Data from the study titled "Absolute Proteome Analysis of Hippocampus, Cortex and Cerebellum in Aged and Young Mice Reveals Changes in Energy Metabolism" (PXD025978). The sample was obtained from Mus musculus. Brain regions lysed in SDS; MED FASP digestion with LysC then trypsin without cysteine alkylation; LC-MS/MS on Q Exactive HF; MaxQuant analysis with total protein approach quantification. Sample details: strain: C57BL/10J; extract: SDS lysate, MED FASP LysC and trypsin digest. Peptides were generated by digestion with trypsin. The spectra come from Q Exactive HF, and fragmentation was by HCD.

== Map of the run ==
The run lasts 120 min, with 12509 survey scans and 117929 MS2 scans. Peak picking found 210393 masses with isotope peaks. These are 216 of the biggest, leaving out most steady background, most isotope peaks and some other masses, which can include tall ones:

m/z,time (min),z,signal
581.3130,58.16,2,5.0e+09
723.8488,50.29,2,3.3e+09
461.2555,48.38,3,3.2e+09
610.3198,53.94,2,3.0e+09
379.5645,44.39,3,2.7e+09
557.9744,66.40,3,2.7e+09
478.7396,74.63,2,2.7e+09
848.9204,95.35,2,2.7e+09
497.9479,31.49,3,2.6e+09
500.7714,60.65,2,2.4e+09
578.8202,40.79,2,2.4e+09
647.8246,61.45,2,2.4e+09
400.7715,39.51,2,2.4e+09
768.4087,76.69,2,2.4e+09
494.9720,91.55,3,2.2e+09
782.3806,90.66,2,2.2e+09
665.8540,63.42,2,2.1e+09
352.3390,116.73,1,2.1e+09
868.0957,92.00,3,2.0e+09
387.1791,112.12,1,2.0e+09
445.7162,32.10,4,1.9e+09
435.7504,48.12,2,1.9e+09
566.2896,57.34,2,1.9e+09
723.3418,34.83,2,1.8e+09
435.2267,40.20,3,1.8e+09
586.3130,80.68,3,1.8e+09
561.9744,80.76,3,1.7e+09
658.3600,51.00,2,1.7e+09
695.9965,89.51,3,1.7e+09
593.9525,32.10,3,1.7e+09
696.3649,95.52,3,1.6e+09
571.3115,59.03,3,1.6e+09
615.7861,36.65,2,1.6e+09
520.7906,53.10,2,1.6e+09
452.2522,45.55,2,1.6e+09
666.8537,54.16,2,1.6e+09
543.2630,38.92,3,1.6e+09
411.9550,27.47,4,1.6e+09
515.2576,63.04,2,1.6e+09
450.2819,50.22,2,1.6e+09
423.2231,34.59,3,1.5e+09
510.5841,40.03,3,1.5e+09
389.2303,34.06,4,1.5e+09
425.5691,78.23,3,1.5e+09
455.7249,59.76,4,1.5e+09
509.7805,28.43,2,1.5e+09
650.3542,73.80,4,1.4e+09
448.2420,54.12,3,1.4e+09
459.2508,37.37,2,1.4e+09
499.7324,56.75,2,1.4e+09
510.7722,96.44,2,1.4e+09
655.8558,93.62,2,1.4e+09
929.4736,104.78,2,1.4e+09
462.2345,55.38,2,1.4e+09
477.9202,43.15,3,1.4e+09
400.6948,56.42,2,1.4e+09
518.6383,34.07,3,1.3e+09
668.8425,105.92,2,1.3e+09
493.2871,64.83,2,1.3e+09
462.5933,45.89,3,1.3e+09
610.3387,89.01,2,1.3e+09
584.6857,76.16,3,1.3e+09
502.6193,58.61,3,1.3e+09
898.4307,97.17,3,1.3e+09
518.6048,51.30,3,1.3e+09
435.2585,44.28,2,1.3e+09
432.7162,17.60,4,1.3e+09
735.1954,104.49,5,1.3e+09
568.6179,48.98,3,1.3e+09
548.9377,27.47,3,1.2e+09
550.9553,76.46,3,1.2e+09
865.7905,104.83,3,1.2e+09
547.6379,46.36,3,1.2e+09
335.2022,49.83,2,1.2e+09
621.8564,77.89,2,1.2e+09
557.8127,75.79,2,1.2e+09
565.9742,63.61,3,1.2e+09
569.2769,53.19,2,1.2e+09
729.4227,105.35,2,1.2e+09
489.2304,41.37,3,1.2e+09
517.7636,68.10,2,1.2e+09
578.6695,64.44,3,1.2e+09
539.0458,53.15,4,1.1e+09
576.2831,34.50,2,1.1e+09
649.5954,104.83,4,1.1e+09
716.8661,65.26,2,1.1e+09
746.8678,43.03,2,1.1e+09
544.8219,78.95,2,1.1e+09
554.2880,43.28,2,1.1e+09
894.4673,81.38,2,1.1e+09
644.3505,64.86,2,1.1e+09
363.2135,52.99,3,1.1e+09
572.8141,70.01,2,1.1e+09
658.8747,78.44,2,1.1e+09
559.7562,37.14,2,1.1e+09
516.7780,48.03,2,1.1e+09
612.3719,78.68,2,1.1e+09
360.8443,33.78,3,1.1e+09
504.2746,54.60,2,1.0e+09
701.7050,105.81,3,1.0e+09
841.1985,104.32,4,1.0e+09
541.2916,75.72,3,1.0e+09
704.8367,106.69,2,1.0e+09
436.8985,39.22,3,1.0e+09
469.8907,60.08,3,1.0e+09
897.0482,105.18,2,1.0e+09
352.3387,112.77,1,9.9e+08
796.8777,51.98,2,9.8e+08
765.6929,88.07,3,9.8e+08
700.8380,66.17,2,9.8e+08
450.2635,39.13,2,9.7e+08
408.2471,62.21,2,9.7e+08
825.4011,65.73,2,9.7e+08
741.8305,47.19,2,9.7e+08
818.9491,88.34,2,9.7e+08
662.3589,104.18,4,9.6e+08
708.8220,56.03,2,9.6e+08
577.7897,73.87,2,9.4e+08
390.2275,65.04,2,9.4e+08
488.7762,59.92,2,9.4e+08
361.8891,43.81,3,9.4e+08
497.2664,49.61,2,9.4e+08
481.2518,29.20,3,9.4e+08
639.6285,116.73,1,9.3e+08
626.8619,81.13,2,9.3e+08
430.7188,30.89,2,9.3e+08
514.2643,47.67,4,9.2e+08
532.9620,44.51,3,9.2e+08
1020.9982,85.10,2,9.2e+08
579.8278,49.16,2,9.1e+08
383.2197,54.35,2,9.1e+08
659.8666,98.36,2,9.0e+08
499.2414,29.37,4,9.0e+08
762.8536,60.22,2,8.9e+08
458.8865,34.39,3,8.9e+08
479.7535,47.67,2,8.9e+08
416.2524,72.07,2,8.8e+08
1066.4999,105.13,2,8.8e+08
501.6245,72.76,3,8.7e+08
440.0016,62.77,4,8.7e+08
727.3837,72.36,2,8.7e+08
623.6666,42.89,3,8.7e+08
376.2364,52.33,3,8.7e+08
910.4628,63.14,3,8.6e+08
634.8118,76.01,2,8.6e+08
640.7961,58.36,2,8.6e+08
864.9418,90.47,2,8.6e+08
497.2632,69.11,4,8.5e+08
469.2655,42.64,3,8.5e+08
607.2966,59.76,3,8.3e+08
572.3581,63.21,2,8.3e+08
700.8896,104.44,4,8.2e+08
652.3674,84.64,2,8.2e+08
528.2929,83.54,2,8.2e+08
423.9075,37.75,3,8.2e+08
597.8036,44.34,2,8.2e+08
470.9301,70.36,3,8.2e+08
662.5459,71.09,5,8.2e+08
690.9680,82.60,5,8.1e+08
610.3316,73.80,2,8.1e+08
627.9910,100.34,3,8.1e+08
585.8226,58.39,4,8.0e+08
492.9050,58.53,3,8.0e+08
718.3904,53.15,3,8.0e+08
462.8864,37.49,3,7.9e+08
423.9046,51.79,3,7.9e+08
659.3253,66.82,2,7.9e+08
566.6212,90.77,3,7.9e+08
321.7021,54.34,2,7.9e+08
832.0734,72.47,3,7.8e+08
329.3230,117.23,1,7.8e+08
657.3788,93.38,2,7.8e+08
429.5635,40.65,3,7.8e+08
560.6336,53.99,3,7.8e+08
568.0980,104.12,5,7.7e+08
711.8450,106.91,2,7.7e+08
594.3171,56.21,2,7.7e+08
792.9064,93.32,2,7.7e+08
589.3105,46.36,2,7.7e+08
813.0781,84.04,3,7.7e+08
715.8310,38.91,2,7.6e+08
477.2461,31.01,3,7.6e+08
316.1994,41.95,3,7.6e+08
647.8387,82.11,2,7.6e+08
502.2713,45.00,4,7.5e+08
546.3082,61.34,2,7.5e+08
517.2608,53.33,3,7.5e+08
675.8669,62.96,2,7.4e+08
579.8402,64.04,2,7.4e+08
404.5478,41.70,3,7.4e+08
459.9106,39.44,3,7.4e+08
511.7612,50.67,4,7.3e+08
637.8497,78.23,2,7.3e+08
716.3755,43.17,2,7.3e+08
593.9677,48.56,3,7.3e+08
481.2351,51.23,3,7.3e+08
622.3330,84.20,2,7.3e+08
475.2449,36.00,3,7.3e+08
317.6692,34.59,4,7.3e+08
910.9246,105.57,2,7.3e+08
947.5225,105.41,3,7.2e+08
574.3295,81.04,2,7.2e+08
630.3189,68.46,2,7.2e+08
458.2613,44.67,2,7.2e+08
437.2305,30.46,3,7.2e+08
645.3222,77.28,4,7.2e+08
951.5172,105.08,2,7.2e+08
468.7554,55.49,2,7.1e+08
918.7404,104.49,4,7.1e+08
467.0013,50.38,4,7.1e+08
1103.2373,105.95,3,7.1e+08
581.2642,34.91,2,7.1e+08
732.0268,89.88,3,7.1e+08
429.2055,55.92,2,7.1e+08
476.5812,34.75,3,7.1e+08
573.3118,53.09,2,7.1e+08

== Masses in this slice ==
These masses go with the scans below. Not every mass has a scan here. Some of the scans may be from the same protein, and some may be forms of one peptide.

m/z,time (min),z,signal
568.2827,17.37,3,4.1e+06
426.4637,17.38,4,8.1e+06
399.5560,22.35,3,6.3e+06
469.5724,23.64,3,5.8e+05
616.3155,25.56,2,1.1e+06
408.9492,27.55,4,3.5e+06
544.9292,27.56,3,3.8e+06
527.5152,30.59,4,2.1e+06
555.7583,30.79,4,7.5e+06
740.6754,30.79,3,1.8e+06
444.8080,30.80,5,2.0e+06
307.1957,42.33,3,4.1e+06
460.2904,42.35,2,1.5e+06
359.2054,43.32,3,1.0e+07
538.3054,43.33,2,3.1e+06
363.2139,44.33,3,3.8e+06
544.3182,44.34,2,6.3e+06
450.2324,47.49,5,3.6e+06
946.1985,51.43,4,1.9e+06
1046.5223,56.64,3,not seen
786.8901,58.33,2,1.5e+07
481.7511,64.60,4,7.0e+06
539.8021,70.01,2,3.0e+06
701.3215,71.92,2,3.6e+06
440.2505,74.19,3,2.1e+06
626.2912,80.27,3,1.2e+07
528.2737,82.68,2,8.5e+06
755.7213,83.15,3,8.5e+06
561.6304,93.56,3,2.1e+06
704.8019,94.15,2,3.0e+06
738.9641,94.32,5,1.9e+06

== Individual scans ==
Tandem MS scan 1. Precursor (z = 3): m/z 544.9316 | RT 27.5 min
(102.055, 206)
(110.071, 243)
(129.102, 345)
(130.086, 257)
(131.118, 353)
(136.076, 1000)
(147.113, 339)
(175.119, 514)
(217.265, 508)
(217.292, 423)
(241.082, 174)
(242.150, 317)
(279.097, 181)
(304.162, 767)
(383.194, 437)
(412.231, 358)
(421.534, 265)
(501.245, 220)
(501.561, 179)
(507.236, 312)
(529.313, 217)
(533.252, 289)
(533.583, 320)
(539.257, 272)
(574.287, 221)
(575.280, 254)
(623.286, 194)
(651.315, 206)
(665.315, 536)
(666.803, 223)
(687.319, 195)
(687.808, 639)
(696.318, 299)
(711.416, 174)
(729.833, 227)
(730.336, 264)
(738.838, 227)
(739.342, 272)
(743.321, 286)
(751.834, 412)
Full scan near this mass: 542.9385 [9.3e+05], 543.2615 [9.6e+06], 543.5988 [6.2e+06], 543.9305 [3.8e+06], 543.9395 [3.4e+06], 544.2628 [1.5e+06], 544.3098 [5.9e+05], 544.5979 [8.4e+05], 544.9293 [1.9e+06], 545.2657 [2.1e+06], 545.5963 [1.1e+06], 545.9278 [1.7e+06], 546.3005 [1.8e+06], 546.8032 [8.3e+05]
Ions assigned: [(175.119, "y1"), (304.162, "y2"), (575.280, "y5"), (574.287, "y9²⁺"), (421.534, "y10³⁺"), (696.318, "y11²⁺"), (507.236, "y12³⁺"), (242.150, "b2"), (665.315, "b11²⁺"), (729.833, "b12²⁺"), (623.286, "y10-NH3²⁺"), (687.319, "y11-H2O²⁺"), (687.808, "y11-NH3²⁺"), (751.834, "y12-NH3²⁺"), (539.257, "prec-NH3³⁺"), (102.055, "imm(E)"), (730.336, "b12²⁺ 13C")]
Possible sequences:
#1 LQEDEMRRAAEER: 90%

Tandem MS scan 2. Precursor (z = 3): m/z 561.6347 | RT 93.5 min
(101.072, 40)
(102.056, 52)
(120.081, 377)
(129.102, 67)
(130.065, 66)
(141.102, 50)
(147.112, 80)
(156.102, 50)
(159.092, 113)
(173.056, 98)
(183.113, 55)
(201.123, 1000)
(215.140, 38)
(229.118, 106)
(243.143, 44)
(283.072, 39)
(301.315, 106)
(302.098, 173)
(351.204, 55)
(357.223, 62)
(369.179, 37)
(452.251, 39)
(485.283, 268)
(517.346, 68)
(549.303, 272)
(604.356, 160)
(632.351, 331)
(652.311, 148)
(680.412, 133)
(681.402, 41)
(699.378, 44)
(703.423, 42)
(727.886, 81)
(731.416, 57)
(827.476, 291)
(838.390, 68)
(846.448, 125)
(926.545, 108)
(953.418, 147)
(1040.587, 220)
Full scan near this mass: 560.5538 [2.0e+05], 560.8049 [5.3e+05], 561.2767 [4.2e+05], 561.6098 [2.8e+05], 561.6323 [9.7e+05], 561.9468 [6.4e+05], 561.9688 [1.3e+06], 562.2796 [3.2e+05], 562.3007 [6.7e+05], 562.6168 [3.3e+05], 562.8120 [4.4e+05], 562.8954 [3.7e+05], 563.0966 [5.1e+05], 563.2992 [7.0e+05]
Ions assigned: [(147.112, "y1"), (517.346, "y4"), (680.412, "y5"), (827.476, "y6"), (926.545, "y7"), (1040.587, "y8"), (699.378, "y11²⁺"), (727.886, "y12²⁺"), (229.118, "b2"), (129.102, "y1-H2O"), (838.390, "b8-H2O"), (201.123, "a2"), (173.056, "internal-GD"), (215.140, "internal-TI"), (302.098, "internal-GDE"), (102.056, "imm(E)"), (120.081, "imm(F)")]
Possible sequences:
#1 DIGDEINVFYTIRK: 90%

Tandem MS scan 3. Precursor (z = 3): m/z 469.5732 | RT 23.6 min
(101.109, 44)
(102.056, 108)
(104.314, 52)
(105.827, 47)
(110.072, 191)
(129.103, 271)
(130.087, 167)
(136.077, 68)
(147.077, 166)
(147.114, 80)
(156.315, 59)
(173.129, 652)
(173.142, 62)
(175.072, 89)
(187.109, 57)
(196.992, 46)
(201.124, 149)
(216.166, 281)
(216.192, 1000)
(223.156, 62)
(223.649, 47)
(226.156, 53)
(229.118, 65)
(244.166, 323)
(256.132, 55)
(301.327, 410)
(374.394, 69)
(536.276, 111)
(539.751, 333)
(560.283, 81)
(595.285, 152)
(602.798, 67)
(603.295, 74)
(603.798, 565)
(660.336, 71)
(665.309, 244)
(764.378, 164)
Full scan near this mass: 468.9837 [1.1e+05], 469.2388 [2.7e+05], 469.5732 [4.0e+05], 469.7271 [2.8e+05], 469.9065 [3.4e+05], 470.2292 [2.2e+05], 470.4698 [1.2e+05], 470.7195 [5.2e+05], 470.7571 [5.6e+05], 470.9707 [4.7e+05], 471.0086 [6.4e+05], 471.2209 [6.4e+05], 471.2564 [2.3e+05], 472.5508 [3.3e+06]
Ions assigned: no ion series assigned
Possible sequences: no peptide assigned

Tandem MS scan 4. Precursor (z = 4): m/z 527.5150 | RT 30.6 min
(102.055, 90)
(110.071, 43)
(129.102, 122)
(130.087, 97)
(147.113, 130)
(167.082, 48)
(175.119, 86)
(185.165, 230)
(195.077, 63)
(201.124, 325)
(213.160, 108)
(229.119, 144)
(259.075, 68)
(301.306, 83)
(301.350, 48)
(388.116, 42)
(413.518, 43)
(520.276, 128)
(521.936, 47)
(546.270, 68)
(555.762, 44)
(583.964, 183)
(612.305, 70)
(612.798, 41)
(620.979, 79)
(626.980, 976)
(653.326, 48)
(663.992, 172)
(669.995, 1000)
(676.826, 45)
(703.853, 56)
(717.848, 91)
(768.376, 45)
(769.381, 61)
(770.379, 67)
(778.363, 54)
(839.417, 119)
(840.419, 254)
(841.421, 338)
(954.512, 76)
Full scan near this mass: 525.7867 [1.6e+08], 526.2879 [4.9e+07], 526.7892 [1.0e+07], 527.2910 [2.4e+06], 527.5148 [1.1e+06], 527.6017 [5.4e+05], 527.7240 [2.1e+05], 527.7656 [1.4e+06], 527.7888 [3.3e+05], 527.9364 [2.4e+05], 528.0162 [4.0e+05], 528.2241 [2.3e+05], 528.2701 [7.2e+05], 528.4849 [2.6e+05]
Ions assigned: [(175.119, "y1"), (555.762, "y10²⁺"), (612.305, "y11²⁺"), (676.826, "y12²⁺"), (546.270, "y14³⁺"), (583.964, "y15³⁺"), (626.980, "y16³⁺"), (669.995, "y17³⁺"), (229.119, "b2"), (201.124, "a2"), (102.055, "imm(E)")]
Possible sequences:
#1 VEELQREISNRSTSSSER: 90%

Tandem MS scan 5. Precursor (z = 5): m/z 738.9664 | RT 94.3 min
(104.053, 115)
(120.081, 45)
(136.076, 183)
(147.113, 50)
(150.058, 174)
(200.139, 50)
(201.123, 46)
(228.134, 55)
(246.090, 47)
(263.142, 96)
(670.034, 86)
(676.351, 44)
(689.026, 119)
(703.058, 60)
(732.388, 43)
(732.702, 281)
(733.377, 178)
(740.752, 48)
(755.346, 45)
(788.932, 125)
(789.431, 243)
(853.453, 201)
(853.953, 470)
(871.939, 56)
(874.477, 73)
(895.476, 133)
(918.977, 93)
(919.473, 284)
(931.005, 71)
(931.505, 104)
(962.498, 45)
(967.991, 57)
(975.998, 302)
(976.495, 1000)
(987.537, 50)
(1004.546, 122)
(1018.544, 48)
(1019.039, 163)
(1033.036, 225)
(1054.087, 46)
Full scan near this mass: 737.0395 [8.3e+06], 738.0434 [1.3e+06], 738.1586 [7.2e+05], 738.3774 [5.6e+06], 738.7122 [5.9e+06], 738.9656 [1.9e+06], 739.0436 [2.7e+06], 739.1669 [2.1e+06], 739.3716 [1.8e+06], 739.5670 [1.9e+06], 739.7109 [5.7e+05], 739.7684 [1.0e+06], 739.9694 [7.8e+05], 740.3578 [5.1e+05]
Ions assigned: [(147.113, "y1"), (874.477, "y14²⁺"), (931.005, "y15²⁺"), (1004.546, "y16²⁺"), (670.034, "y16³⁺"), (1054.087, "y17²⁺"), (703.058, "y17³⁺"), (740.752, "y18³⁺"), (200.139, "y3-NH3²⁺"), (104.053, "imm(M)"), (120.081, "imm(F)"), (136.076, "imm(Y)"), (931.505, "y15²⁺ 13C")]
Possible sequences:
#1 GGGYESEDAYQNAELVFLDIHNIHVMRESLRK: 60%

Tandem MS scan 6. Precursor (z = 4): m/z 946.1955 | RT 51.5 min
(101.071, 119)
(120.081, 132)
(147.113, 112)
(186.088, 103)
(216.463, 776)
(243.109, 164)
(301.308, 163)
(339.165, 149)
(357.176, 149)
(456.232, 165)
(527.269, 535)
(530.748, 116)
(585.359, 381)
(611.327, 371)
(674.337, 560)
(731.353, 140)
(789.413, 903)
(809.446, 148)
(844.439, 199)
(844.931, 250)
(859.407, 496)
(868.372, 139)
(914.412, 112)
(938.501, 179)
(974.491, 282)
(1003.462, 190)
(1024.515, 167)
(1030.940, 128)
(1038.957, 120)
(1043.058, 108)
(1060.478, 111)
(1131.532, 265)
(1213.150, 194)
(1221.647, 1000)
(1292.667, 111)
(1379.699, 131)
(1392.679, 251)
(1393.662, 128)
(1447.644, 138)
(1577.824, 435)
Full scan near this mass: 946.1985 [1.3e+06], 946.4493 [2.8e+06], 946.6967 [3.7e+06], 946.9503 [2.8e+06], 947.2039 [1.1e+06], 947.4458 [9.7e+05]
Ions assigned: [(147.113, "y1"), (585.359, "y5"), (809.446, "y7"), (938.501, "y8"), (1221.647, "y11"), (611.327, "y11²⁺"), (1292.667, "y12"), (1379.699, "y13"), (1577.824, "y15"), (789.413, "y15²⁺"), (974.491, "y19²⁺"), (456.232, "b4"), (527.269, "b5"), (674.337, "b6"), (731.353, "b7"), (859.407, "b8"), (1003.462, "b10"), (1060.478, "b11"), (530.748, "b11²⁺"), (1131.532, "b12"), (1447.644, "b15"), (868.372, "b18²⁺"), (1038.957, "b22²⁺"), (844.439, "y16-H2O²⁺"), (844.931, "y16-NH3²⁺"), (357.176, "b7-H2O²⁺"), (186.088, "internal-NA"), (243.109, "internal-GAN"), (101.071, "imm(Q)"), (120.081, "imm(F)")]
Possible sequences:
#1 NRNAAFGQSGGANSDSNSVGNAQPTSAPSVESHPVLEK: 99%

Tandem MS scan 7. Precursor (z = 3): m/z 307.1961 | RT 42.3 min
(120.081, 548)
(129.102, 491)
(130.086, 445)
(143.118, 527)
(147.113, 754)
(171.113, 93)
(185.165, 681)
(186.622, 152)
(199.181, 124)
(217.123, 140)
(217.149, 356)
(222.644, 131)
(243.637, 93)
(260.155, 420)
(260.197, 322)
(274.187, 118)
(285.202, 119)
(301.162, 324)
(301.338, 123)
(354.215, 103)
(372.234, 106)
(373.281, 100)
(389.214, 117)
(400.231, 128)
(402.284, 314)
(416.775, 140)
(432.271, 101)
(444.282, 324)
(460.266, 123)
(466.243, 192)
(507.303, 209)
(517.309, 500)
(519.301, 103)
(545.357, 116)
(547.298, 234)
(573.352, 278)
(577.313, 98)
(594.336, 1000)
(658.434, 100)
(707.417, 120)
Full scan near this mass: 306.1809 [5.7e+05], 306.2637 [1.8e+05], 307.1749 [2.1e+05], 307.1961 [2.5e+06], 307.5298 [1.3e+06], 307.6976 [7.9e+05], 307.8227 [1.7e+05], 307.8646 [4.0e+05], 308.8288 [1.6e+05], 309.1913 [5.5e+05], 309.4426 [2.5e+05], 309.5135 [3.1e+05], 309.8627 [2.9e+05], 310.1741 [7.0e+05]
Ions assigned: [(147.113, "y1"), (260.197, "y2"), (373.281, "y3"), (416.775, "y7²⁺"), (301.162, "b3"), (400.231, "b4"), (547.298, "b5"), (129.102, "y1-H2O"), (130.086, "y1-NH3"), (372.234, "a4"), (519.301, "a5"), (460.266, "internal-GRVF"), (120.081, "imm(F)")]
Possible sequences:
#1 SGRVFIIK: 99%

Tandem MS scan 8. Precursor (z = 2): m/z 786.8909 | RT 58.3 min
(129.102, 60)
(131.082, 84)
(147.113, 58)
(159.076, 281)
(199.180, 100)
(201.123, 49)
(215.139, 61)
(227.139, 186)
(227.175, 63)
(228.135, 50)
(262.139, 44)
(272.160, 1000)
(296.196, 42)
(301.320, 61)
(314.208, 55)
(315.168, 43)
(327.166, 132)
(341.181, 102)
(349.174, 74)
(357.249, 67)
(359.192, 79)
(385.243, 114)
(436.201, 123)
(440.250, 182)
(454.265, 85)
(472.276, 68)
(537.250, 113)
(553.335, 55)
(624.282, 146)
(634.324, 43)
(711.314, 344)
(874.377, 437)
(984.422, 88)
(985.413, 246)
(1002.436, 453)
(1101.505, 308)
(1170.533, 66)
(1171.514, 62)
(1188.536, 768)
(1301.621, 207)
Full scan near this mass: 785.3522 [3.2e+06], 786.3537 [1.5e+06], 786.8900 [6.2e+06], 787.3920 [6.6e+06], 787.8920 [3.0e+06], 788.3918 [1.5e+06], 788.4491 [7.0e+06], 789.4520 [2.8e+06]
Ions assigned: [(147.113, "y1"), (262.139, "y2"), (349.174, "y3"), (436.201, "y4"), (537.250, "y5"), (624.282, "y6"), (711.314, "y7"), (874.377, "y8"), (1002.436, "y9"), (1101.505, "y10"), (1188.536, "y11"), (1301.621, "y12"), (159.076, "b2"), (272.160, "b3"), (385.243, "b4"), (472.276, "b5"), (129.102, "y1-H2O"), (984.422, "y9-H2O"), (985.413, "y9-NH3"), (1170.533, "y11-H2O"), (1171.514, "y11-NH3"), (454.265, "b5-H2O"), (553.335, "b6-H2O"), (131.082, "a2"), (357.249, "a4"), (199.180, "internal-LL-CO"), (201.123, "internal-LS"), (227.175, "internal-LL"), (228.135, "internal-VQ"), (296.196, "internal-LLS-H2O"), (314.208, "internal-LLS"), (315.168, "internal-SVQ")]
Possible sequences:
#1 SALLSVQYSSTSSDK: 99%

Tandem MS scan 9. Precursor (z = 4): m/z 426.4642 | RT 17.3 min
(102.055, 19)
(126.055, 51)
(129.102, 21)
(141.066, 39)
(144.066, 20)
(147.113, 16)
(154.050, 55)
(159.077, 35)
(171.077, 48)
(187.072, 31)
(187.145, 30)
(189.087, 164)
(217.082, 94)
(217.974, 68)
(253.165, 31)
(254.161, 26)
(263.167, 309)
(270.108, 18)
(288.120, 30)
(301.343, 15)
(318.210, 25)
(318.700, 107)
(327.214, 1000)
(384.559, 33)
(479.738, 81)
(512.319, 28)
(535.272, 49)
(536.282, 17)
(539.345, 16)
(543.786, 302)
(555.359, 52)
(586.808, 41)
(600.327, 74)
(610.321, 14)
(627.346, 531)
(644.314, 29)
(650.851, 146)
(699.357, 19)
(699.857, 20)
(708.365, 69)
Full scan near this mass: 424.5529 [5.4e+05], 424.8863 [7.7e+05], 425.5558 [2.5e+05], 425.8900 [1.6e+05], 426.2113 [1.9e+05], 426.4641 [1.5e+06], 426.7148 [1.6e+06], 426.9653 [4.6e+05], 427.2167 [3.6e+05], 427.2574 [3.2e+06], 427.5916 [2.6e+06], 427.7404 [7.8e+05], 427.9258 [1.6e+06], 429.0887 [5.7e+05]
Ions assigned: [(147.113, "y1"), (543.786, "y9²⁺"), (600.327, "y10²⁺"), (650.851, "y11²⁺"), (708.365, "y12²⁺"), (217.082, "b2"), (288.120, "b3"), (129.102, "y1-H2O"), (535.272, "y9-NH3²⁺"), (699.357, "y12-H2O²⁺"), (699.857, "y12-NH3²⁺"), (270.108, "b3-H2O"), (189.087, "a2"), (102.055, "imm(E)")]
Possible sequences:
#1 SEADTLPRSGEQERK: 90%

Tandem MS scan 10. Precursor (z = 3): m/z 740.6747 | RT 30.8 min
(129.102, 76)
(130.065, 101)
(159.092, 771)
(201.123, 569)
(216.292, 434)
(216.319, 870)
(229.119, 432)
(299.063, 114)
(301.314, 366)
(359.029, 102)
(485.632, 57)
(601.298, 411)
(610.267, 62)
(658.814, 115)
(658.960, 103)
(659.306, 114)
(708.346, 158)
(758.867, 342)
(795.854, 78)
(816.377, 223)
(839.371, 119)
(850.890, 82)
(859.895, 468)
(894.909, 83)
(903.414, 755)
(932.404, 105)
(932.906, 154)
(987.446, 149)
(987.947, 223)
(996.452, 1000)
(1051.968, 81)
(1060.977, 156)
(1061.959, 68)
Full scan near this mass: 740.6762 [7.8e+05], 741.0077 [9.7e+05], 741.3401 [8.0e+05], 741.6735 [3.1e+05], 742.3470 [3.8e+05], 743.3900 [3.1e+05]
Ions assigned: [(601.298, "y10²⁺"), (658.814, "y11²⁺"), (708.346, "y12²⁺"), (758.867, "y13²⁺"), (816.377, "y14²⁺"), (859.895, "y15²⁺"), (903.414, "y16²⁺"), (996.452, "y17²⁺"), (1060.977, "y18²⁺"), (229.119, "b2"), (129.102, "y1-H2O"), (850.890, "y15-H2O²⁺"), (894.909, "y16-NH3²⁺"), (987.446, "y17-H2O²⁺"), (987.947, "y17-NH3²⁺"), (1051.968, "y18-H2O²⁺"), (201.123, "a2"), (159.092, "imm(W)")]
Possible sequences:
#1 VEWSSDTVDNEHMGRRSSK: 99%

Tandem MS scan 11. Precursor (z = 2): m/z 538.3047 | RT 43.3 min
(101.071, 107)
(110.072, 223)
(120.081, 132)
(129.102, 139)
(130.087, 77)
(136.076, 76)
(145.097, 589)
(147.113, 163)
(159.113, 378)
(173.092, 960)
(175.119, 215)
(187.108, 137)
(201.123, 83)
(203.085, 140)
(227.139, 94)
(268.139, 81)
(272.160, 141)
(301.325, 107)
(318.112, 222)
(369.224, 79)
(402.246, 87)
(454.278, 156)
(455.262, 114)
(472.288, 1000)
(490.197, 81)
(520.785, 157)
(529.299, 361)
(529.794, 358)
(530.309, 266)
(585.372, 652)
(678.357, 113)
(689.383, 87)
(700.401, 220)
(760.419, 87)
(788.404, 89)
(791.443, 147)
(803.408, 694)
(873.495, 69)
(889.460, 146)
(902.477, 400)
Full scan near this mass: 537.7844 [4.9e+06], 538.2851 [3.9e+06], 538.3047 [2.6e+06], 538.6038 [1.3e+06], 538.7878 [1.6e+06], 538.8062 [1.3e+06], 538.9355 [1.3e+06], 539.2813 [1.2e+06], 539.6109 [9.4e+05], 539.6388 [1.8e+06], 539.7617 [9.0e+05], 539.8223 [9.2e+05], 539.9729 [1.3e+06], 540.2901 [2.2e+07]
Ions assigned: [(175.119, "y1"), (402.246, "y3"), (678.357, "y5"), (791.443, "y6"), (788.404, "b6"), (268.139, "b2-NH3"), (101.071, "a1"), (529.299, "prec-H2O²⁺"), (529.794, "prec-NH3²⁺"), (120.081, "imm(F)")]
Possible sequences:
#1 QRLFENLR: 99%

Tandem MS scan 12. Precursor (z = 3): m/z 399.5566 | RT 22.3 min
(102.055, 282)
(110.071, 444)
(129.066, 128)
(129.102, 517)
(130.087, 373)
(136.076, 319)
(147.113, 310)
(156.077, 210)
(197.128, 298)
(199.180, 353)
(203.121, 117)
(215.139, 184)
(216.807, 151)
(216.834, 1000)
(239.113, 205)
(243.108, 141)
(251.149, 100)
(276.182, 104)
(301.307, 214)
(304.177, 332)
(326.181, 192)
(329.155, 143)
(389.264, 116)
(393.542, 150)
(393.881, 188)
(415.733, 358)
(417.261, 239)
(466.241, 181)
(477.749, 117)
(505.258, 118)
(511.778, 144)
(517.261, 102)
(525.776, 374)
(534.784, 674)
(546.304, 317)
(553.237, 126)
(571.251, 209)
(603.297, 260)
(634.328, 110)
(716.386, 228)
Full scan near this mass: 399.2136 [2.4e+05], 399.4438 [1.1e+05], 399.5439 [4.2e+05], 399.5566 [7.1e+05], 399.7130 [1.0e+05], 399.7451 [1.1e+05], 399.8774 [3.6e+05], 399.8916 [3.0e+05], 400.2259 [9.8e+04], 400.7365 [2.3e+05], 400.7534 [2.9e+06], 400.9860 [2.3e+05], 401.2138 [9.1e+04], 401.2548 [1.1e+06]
Ions assigned: [(147.113, "y1"), (326.181, "y5²⁺"), (304.177, "b2"), (417.261, "b3"), (546.304, "b4"), (415.733, "b6²⁺"), (525.776, "b8²⁺"), (129.102, "y1-H2O"), (130.087, "y1-NH3"), (634.328, "y5-NH3"), (511.778, "y8-H2O²⁺"), (517.261, "b8-NH3²⁺"), (276.182, "a2"), (389.264, "a3"), (393.881, "prec-NH3³⁺"), (102.055, "imm(E)"), (136.076, "imm(Y)")]
Possible sequences:
#1 RFLEQRYGK: 99%

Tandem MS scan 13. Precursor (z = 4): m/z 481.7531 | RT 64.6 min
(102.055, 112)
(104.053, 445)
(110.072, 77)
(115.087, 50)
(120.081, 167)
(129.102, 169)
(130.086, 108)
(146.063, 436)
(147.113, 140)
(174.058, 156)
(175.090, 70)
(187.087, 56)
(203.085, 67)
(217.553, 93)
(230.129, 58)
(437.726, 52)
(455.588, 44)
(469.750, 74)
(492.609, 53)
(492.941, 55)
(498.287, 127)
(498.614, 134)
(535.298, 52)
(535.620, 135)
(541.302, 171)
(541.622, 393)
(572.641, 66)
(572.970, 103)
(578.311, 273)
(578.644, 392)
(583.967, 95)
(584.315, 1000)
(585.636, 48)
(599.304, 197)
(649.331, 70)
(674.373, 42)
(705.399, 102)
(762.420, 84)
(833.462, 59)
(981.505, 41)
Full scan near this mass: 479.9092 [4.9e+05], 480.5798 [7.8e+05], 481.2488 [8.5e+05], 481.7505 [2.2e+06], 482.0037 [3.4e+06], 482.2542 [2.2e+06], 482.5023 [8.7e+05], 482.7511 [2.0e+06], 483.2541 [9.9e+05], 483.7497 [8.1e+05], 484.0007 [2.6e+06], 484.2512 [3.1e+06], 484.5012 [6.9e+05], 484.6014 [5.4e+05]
Ions assigned: no ion series assigned
Possible sequences: no peptide assigned

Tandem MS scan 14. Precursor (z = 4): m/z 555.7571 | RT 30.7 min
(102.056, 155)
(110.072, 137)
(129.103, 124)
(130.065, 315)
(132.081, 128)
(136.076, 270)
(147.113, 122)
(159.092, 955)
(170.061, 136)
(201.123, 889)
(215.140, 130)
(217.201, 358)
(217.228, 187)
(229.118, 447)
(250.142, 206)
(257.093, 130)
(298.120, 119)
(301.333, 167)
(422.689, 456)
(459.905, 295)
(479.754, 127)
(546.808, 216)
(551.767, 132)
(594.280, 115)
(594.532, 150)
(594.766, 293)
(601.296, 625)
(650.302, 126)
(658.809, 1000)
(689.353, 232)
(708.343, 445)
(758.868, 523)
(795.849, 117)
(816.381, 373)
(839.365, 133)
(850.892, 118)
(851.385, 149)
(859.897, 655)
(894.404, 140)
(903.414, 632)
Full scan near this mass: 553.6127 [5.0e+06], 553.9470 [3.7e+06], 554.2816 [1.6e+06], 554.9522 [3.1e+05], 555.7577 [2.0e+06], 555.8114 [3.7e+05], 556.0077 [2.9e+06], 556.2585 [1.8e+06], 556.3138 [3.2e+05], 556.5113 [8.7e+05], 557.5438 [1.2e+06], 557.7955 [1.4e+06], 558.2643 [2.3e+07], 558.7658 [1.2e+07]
The same neutral mass as scan 10, in a different charge state and at about the same time. Recurring here: that scan's b2, y10²⁺, y11²⁺, y12²⁺, y13²⁺, y14²⁺, y15²⁺ and y16²⁺.
Ions assigned: [(147.113, "y1"), (479.754, "y8²⁺"), (601.296, "y10²⁺"), (658.809, "y11²⁺"), (708.343, "y12²⁺"), (758.868, "y13²⁺"), (816.381, "y14²⁺"), (859.897, "y15²⁺"), (903.414, "y16²⁺"), (229.118, "b2"), (129.103, "y1-H2O"), (650.302, "y11-NH3²⁺"), (850.892, "y15-H2O²⁺"), (851.385, "y15-NH3²⁺"), (894.404, "y16-H2O²⁺"), (201.123, "a2"), (102.056, "imm(E)"), (110.072, "imm(H)"), (159.092, "imm(W)")]
Possible sequences:
#1 VEWSSDTVDNEHMGRRSSK: 99%

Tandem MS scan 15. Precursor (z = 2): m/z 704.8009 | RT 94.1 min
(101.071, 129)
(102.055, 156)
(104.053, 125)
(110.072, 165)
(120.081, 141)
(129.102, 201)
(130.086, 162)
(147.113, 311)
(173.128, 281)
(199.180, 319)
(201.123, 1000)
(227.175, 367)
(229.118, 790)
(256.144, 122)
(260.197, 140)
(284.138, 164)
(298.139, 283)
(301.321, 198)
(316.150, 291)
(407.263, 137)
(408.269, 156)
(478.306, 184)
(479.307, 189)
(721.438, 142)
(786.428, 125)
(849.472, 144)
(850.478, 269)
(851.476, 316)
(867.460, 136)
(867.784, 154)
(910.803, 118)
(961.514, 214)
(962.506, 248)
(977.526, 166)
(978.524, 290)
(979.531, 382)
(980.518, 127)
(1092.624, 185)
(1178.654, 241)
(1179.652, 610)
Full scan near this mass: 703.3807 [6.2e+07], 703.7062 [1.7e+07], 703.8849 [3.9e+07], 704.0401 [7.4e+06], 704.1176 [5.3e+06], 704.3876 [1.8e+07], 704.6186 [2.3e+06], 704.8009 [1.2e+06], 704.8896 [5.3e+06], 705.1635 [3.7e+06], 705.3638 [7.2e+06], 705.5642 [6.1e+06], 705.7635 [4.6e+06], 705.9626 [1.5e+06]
Ions assigned: [(147.113, "y1"), (129.102, "y1-H2O"), (130.086, "y1-NH3"), (102.055, "imm(E)"), (104.053, "imm(M)"), (120.081, "imm(F)")]
Possible sequences:
#1 LGSDCMYFLECK: 60%

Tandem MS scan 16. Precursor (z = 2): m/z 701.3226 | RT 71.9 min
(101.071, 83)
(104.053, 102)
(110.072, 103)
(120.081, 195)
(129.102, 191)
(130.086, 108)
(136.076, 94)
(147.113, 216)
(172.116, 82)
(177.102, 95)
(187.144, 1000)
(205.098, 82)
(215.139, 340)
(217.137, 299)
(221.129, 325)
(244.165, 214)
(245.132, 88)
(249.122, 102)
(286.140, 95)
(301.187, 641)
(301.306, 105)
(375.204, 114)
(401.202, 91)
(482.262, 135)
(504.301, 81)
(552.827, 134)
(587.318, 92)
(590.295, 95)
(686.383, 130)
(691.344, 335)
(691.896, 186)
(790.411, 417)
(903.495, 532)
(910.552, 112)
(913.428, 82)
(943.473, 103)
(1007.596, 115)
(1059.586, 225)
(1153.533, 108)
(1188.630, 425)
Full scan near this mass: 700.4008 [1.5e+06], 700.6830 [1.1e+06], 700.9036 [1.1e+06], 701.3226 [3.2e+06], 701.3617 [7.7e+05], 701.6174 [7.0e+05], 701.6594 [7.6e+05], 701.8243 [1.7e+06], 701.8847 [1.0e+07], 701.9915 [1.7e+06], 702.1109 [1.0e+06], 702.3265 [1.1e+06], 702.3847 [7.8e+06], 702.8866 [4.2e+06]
Ions assigned: [(147.113, "y1"), (301.187, "y3"), (691.344, "y7"), (1153.533, "y11"), (249.122, "b2"), (129.102, "y1-H2O"), (130.086, "y1-NH3"), (221.129, "a2"), (104.053, "imm(M)"), (120.081, "imm(F)")]
Possible sequences:
#1 TFTETMSSLCPGK: 60%

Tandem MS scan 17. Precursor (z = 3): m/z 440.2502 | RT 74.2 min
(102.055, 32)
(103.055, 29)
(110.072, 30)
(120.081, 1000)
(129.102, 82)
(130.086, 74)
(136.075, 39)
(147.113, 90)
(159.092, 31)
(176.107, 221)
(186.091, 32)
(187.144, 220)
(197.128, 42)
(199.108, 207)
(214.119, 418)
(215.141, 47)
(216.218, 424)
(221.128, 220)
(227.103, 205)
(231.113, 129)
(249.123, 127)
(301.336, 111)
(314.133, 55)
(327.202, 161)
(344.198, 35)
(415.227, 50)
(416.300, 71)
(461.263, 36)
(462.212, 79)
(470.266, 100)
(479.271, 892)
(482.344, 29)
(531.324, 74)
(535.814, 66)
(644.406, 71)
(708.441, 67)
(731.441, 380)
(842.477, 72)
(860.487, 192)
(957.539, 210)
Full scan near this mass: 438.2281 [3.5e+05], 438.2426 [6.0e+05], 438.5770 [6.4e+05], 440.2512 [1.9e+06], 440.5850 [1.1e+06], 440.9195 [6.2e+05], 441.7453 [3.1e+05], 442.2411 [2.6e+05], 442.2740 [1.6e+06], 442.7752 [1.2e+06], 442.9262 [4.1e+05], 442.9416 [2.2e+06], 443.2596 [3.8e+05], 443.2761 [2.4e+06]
Ions assigned: [(147.113, "y1"), (416.300, "y3"), (531.324, "y4"), (644.406, "y5"), (731.441, "y6"), (860.487, "y7"), (957.539, "y8"), (479.271, "y8²⁺"), (535.814, "y9²⁺"), (249.123, "b2"), (129.102, "y1-H2O"), (130.086, "y1-NH3"), (842.477, "y7-H2O"), (470.266, "y8-H2O²⁺"), (231.113, "b2-H2O"), (344.198, "b3-H2O"), (221.128, "a2"), (187.144, "internal-TI-CO"), (197.128, "internal-TI-H2O"), (199.108, "internal-PE-CO"), (215.141, "internal-TI"), (227.103, "internal-PE"), (314.133, "internal-PES"), (102.055, "imm(E)"), (120.081, "imm(F)")]
Possible sequences:
#1 FTIPESLDRIK: 99%

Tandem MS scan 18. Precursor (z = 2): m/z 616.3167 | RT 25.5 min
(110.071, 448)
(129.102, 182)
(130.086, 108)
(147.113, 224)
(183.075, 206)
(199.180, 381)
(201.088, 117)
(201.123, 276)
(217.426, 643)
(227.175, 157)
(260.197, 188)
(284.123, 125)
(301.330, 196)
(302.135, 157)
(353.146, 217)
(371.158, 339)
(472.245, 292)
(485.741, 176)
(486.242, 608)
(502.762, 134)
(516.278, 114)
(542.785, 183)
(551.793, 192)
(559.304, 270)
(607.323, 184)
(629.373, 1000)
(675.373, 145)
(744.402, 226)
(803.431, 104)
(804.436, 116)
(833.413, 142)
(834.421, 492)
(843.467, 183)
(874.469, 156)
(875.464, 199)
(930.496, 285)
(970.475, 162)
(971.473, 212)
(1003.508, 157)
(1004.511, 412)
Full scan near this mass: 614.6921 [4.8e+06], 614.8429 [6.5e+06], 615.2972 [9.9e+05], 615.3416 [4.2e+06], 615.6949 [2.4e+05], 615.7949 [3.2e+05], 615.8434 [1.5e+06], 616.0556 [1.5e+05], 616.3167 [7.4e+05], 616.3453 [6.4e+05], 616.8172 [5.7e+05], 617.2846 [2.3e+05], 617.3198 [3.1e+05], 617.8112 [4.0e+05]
Ions assigned: [(147.113, "y1"), (629.373, "y5"), (744.402, "y6"), (843.467, "y7"), (930.496, "y8"), (516.278, "y9²⁺"), (551.793, "y10²⁺"), (201.088, "b2"), (302.135, "b3"), (129.102, "y1-H2O"), (130.086, "y1-NH3"), (542.785, "y10-H2O²⁺"), (183.075, "b2-H2O"), (284.123, "b3-H2O"), (371.158, "b4-H2O")]
Possible sequences:
#1 [Acetyl]-SATSVDPQRTK: 99%

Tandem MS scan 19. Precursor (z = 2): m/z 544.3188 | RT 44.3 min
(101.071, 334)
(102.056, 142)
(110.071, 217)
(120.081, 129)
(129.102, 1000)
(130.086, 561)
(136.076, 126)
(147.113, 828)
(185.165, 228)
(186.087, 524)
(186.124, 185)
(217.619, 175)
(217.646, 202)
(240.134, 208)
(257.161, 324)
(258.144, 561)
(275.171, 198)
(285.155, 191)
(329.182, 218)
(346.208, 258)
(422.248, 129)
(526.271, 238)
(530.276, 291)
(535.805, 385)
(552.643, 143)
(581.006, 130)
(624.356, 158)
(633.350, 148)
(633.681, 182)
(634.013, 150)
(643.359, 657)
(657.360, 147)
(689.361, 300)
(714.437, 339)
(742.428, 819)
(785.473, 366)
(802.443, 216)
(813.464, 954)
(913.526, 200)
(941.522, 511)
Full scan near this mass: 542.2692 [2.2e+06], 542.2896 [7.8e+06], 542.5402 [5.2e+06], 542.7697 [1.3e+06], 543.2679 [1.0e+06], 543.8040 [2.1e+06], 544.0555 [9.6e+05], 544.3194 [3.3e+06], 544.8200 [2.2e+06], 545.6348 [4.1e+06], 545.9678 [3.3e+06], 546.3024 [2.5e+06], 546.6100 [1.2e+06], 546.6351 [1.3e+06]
Ions assigned: [(147.113, "y1"), (275.171, "y2"), (346.208, "y3"), (530.276, "b4"), (643.359, "b5"), (742.428, "b6"), (813.464, "b7"), (941.522, "b8"), (129.102, "y1-H2O"), (130.086, "y1-NH3"), (257.161, "y2-H2O"), (258.144, "y2-NH3"), (329.182, "y3-NH3"), (714.437, "a6"), (785.473, "a7"), (913.526, "a8"), (535.805, "prec-NH3²⁺"), (101.071, "imm(Q)"), (102.056, "imm(E)")]
Possible sequences:
#1 RMLELVAQK: 99%

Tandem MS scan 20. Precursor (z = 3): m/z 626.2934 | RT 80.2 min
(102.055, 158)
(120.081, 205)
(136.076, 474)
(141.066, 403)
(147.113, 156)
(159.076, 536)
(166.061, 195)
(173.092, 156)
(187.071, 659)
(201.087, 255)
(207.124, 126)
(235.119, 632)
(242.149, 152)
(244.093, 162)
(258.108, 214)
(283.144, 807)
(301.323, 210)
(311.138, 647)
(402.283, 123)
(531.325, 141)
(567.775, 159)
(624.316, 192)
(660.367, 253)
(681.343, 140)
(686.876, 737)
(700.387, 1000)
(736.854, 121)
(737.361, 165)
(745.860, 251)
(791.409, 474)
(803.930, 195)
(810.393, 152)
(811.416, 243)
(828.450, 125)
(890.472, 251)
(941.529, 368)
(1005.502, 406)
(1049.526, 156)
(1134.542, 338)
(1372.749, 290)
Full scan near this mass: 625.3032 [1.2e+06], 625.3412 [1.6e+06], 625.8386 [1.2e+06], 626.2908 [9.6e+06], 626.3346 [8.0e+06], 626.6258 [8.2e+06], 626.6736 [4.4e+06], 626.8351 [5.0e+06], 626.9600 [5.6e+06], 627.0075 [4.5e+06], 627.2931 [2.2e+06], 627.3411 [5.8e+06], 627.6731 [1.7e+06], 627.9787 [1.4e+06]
Ions assigned: [(147.113, "y1"), (402.283, "y3"), (531.325, "y4"), (660.367, "y5"), (791.409, "y6"), (890.472, "y7"), (1005.502, "y8"), (1134.542, "y9"), (567.775, "y9²⁺"), (624.316, "y10²⁺"), (681.343, "y11²⁺"), (745.860, "y12²⁺"), (187.071, "b2"), (258.108, "b3"), (736.854, "y12-H2O²⁺"), (159.076, "a2"), (102.055, "imm(E)"), (737.361, "y12-H2O²⁺ 13C")]
Possible sequences:
#1 ADAEENLEDVMEEVRK: 99%

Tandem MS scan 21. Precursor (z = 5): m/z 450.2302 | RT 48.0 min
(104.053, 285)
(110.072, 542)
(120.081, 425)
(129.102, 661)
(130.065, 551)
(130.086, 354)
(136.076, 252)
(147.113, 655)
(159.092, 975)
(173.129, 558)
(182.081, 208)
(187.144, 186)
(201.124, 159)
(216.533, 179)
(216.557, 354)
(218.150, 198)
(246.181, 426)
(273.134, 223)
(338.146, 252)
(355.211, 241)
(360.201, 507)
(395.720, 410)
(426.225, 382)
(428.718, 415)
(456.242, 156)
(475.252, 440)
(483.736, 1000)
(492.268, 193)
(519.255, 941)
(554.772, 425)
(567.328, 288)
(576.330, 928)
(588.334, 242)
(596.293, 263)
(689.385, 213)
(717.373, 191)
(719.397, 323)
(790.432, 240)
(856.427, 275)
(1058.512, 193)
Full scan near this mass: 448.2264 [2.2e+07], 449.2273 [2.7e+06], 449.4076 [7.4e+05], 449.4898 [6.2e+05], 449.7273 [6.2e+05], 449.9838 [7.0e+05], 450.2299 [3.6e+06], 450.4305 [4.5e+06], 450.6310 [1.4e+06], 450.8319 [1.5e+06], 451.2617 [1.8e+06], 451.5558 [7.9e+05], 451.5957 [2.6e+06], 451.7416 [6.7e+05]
Ions assigned: [(147.113, "y1"), (218.150, "y2"), (355.211, "y3"), (492.268, "y4"), (719.397, "y7"), (360.201, "y7²⁺"), (790.432, "y8"), (395.720, "y8²⁺"), (856.427, "b7"), (428.718, "b7²⁺"), (1058.512, "b9"), (129.102, "y1-H2O"), (130.086, "y1-NH3"), (201.124, "y2-NH3"), (104.053, "imm(M)"), (110.072, "imm(H)"), (159.092, "imm(W)")]
Possible sequences:
#1 LNRQQTDMAVNWAGGLHHAK: 90%

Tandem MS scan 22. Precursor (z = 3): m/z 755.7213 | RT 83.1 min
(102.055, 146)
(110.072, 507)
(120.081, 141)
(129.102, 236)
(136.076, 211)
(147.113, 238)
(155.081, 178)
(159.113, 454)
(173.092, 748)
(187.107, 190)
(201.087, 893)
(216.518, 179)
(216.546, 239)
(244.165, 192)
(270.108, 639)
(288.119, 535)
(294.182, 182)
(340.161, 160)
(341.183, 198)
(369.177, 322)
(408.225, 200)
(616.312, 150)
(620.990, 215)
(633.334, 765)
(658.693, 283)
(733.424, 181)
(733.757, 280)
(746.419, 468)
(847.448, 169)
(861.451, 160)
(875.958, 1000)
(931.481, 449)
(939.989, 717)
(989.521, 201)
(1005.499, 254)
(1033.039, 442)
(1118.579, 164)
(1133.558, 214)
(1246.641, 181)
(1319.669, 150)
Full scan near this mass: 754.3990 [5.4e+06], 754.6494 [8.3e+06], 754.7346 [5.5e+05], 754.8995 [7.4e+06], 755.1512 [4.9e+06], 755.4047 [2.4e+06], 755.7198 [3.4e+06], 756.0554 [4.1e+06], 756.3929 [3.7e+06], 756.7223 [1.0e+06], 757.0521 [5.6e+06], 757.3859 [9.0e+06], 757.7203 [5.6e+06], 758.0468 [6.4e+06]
Ions assigned: [(147.113, "y1"), (294.182, "y2"), (408.225, "y3"), (633.334, "y5"), (746.419, "y6"), (861.451, "y7"), (847.448, "y14²⁺"), (875.958, "y15²⁺"), (939.989, "y16²⁺"), (989.521, "y17²⁺"), (1033.039, "y18²⁺"), (201.087, "b2"), (288.119, "b3"), (129.102, "y1-H2O"), (616.312, "y5-NH3"), (931.481, "y16-NH3²⁺"), (270.108, "b3-H2O"), (369.177, "b4-H2O"), (173.092, "a2"), (159.113, "internal-SV-CO"), (187.107, "internal-SV"), (340.161, "internal-PQN"), (102.055, "imm(E)"), (120.081, "imm(F)"), (136.076, "imm(Y)")]
Possible sequences:
#1 AESVQGGETRIYLDLPQNFK: 99%

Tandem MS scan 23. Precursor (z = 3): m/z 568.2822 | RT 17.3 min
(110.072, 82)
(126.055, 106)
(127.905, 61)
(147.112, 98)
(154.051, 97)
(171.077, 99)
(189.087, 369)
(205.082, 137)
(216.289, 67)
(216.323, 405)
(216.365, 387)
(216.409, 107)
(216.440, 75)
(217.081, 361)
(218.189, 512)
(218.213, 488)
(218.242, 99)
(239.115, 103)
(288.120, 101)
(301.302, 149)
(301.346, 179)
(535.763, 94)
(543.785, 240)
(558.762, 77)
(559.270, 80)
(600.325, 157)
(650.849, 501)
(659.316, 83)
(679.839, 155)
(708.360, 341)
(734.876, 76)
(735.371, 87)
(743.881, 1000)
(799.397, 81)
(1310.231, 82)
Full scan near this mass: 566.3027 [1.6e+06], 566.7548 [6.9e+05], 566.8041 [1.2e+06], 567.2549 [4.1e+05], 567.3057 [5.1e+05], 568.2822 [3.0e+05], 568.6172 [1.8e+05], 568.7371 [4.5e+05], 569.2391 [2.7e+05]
Same neutral mass as scan 9, in a different charge state and at about the same time. Shared peaks include scan 9's b2, b3, y1, y9²⁺, y10²⁺, y11²⁺ and y12²⁺.
Ions assigned: [(147.112, "y1"), (543.785, "y9²⁺"), (600.325, "y10²⁺"), (650.849, "y11²⁺"), (708.360, "y12²⁺"), (743.881, "y13²⁺"), (217.081, "b2"), (288.120, "b3"), (734.876, "y13-H2O²⁺"), (735.371, "y13-NH3²⁺"), (799.397, "y14-H2O²⁺"), (189.087, "a2")]
Possible sequences:
#1 SEADTLPRSGEQERK: 90%

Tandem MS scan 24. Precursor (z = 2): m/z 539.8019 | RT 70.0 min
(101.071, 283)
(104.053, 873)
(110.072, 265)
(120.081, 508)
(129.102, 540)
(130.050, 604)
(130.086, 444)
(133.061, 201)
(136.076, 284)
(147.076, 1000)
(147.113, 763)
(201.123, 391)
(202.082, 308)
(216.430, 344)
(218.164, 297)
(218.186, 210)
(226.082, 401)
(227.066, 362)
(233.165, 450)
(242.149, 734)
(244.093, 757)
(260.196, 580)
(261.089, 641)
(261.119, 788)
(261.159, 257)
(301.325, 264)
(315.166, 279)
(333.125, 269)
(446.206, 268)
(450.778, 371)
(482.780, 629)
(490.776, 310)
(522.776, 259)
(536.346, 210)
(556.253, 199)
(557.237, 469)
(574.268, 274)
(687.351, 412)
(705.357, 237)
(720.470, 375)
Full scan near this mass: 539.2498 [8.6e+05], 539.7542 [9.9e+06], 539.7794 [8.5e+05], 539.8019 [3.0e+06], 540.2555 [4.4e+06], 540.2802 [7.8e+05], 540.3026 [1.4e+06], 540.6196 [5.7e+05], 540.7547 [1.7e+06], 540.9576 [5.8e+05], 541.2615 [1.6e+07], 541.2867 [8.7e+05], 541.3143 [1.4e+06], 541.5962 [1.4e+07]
Ions assigned: [(147.113, "y1"), (260.196, "y2"), (536.346, "y4"), (720.470, "y6"), (482.780, "y8²⁺"), (129.102, "y1-H2O"), (130.086, "y1-NH3"), (450.778, "y8-CH4SO²⁺"), (104.053, "imm(M)"), (136.076, "imm(Y)")]
Possible sequences:
#1 NPM[Oxidation]ALYILK: 99%

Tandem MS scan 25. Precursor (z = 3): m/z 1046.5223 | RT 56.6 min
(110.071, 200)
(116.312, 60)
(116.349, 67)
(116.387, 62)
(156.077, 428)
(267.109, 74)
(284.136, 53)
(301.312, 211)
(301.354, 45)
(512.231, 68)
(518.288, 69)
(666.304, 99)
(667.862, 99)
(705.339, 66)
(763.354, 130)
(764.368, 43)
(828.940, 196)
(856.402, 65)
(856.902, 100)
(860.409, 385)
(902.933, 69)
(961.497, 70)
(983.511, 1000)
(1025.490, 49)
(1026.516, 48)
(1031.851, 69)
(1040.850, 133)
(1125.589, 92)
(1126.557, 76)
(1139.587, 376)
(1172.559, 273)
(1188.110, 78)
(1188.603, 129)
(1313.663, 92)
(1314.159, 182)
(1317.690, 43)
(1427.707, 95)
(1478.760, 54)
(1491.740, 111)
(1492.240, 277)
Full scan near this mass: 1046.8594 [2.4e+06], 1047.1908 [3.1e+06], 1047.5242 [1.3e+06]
Ions assigned: [(156.077, "y1"), (284.136, "y2"), (512.231, "y4"), (666.304, "y6"), (763.354, "y7"), (860.409, "y8"), (1172.559, "y11"), (518.288, "b10²⁺"), (667.862, "b13²⁺"), (828.940, "b16²⁺"), (983.511, "b19²⁺"), (1139.587, "b22²⁺"), (1188.110, "b23²⁺"), (1313.663, "b26²⁺"), (1427.707, "b28²⁺"), (1491.740, "b29²⁺"), (267.109, "y2-NH3"), (1317.690, "b13-NH3"), (1040.850, "prec-NH3³⁺"), (110.071, "imm(H)"), (1188.603, "b23²⁺ 13C"), (1314.159, "b26²⁺ 13C"), (1492.240, "b29²⁺ 13C")]
Possible sequences:
#1 GRRPTTPAPTPTTPPQPPDPSQPPPGPMQH: 90%

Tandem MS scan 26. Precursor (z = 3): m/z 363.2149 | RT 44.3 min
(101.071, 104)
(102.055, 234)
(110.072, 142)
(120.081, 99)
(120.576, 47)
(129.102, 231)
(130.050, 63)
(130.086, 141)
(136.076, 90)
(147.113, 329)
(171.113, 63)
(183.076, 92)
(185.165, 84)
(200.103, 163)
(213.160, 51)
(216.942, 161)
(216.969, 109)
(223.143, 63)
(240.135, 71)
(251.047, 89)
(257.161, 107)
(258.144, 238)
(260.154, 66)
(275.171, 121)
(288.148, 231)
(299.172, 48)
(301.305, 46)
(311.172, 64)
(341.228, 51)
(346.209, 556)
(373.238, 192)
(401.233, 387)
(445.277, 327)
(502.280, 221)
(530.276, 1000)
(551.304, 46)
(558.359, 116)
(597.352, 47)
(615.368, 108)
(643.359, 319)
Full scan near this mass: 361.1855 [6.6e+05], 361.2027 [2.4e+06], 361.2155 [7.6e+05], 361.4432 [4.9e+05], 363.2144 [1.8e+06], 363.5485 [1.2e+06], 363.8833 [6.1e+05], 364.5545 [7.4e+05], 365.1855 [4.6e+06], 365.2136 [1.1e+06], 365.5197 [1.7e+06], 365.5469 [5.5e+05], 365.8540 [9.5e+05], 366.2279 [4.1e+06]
The same neutral mass as scan 19, in a different charge state and at about the same time. Shared peaks include that scan's b4, b5, y1, y2 and y3.
Ions assigned: [(147.113, "y1"), (275.171, "y2"), (346.209, "y3"), (445.277, "y4"), (223.143, "y4²⁺"), (558.359, "y5"), (288.148, "b2"), (401.233, "b3"), (530.276, "b4"), (643.359, "b5"), (129.102, "y1-H2O"), (130.086, "y1-NH3"), (257.161, "y2-H2O"), (258.144, "y2-NH3"), (260.154, "a2"), (373.238, "a3"), (502.280, "a4"), (615.368, "a5"), (171.113, "internal-VA"), (185.165, "internal-LV-CO"), (200.103, "internal-AQ"), (213.160, "internal-LV"), (299.172, "internal-VAQ"), (101.071, "imm(Q)"), (102.055, "imm(E)")]
Possible sequences:
#1 RMLELVAQK: 99%

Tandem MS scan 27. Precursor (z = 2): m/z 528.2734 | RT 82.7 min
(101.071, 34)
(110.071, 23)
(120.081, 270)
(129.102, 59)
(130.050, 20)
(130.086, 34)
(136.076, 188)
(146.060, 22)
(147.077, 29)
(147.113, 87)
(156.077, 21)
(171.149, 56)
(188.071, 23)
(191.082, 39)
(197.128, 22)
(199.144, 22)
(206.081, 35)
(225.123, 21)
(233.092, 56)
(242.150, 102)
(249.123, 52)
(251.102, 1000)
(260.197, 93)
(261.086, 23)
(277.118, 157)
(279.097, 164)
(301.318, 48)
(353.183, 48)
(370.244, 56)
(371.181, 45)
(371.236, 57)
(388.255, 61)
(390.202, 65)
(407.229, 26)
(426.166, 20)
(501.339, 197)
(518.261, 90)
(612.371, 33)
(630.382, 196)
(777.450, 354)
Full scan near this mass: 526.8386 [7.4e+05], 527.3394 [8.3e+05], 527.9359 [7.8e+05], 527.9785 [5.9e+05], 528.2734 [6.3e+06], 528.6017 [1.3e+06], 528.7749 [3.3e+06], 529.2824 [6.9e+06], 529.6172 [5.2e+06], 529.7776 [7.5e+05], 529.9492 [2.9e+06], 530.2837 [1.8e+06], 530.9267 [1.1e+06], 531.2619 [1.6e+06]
Ions assigned: [(147.113, "y1"), (260.197, "y2"), (388.255, "y3"), (501.339, "y4"), (630.382, "y5"), (777.450, "y6"), (279.097, "b2"), (426.166, "b3"), (129.102, "y1-H2O"), (130.086, "y1-NH3"), (370.244, "y3-H2O"), (612.371, "y5-H2O"), (261.086, "b2-H2O"), (251.102, "a2"), (242.150, "internal-IQ"), (249.123, "internal-FE-CO"), (277.118, "internal-FE"), (390.202, "internal-FEI"), (518.261, "internal-FEIQ"), (101.071, "imm(Q)"), (120.081, "imm(F)"), (136.076, "imm(Y)")]
Possible sequences:
#1 DYFEIQIK: 99%

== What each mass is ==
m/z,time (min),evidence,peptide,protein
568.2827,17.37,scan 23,SEADTLPRSGEQERK,Hepacam
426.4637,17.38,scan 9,SEADTLPRSGEQERK,Hepacam
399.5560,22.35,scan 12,RFLEQRYGK,Rnf14
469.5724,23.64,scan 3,not assigned,-
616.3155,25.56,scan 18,[Acetyl]-SATSVDPQRTK,Ythdf1
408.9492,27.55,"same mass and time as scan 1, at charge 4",LQEDEMRRAAEER,Ubxn1
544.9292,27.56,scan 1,LQEDEMRRAAEER,Ubxn1
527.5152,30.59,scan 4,VEELQREISNRSTSSSER,Mtmr2
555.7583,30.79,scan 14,VEWSSDTVDNEHMGRRSSK,Ppp1r11
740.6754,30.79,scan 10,VEWSSDTVDNEHMGRRSSK,Ppp1r11
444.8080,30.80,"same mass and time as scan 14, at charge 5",VEWSSDTVDNEHMGRRSSK,Ppp1r11
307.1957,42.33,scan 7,SGRVFIIK,Ythdf1
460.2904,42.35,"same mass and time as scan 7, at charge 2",SGRVFIIK,Ythdf1
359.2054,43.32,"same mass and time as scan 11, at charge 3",QRLFENLR,Hdac2 (or a close relative)
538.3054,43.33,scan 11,QRLFENLR,Hdac2 (or a close relative)
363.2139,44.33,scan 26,RMLELVAQK,Ubxn1
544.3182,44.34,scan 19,RMLELVAQK,Ubxn1
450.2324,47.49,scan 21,LNRQQTDMAVNWAGGLHHAK,Hdac2
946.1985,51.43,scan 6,NRNAAFGQSGGANSDSNSVGNAQPTSAPSVESHPVLEK,Ythdf1
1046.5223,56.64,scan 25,GRRPTTPAPTPTTPPQPPDPSQPPPGPMQH,Ppp1r11
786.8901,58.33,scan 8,SALLSVQYSSTSSDK,Hepacam
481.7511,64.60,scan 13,not assigned,-
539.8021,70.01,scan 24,NPM[Oxidation]ALYILK,Hepacam
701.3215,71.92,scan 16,TFTETMSSLCPGK (uncertain),"Myg1, if the peptide is right"
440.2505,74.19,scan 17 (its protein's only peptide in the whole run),FTIPESLDRIK,Tle1 (rests on one peptide)
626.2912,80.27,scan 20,ADAEENLEDVMEEVRK,Lmbrd2
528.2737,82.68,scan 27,DYFEIQIK,Rnf14
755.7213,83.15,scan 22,AESVQGGETRIYLDLPQNFK,Rnf14
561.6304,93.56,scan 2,DIGDEINVFYTIRK,Itga1
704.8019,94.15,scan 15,LGSDCMYFLECK (uncertain),"Rnf14, if the peptide is right"
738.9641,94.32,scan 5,GGGYESEDAYQNAELVFLDIHNIHVMRESLRK (uncertain),"Mtmr2, if the peptide is right"

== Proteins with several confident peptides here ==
- Scans 1, 19 and 26: 2 peptides of UBX domain-containing protein 1 (Ubxn1, Q922Y1). These scans cover residues 97-105 and 138-150 of its 297 residues.
- Scans 6, 7 and 18: 3 peptides of YTH domain-containing family protein 1 (Ythdf1, P59326). These scans cover residues 2-12, 333-370 and 388-395 of its 559 residues.
- Scans 8, 9, 23 and 24: 3 peptides of Hepatic and glial cell adhesion molecule (Hepacam, Q640R3). These scans cover residues 50-64 and 293-316 of its 418 residues.
- Scans 10, 14 and 25: 2 peptides of E3 ubiquitin-protein ligase PPP1R11 (Ppp1r11, Q8K1L5). These scans cover residues 46-64 and 102-131 of its 131 residues.
- Scans 11 and 21: 2 peptides of Histone deacetylase 2 (Hdac2, P70288). These scans cover residues 125-144 and 365-372 of its 488 residues. 1 of the peptides could also come from a close relative.
- Scans 12, 22 and 27: 3 peptides of E3 ubiquitin-protein ligase RNF14 (Rnf14, Q9JI90). These scans cover residues 28-47, 250-257 and 374-382 of its 485 residues. Scan 15 may belong here too.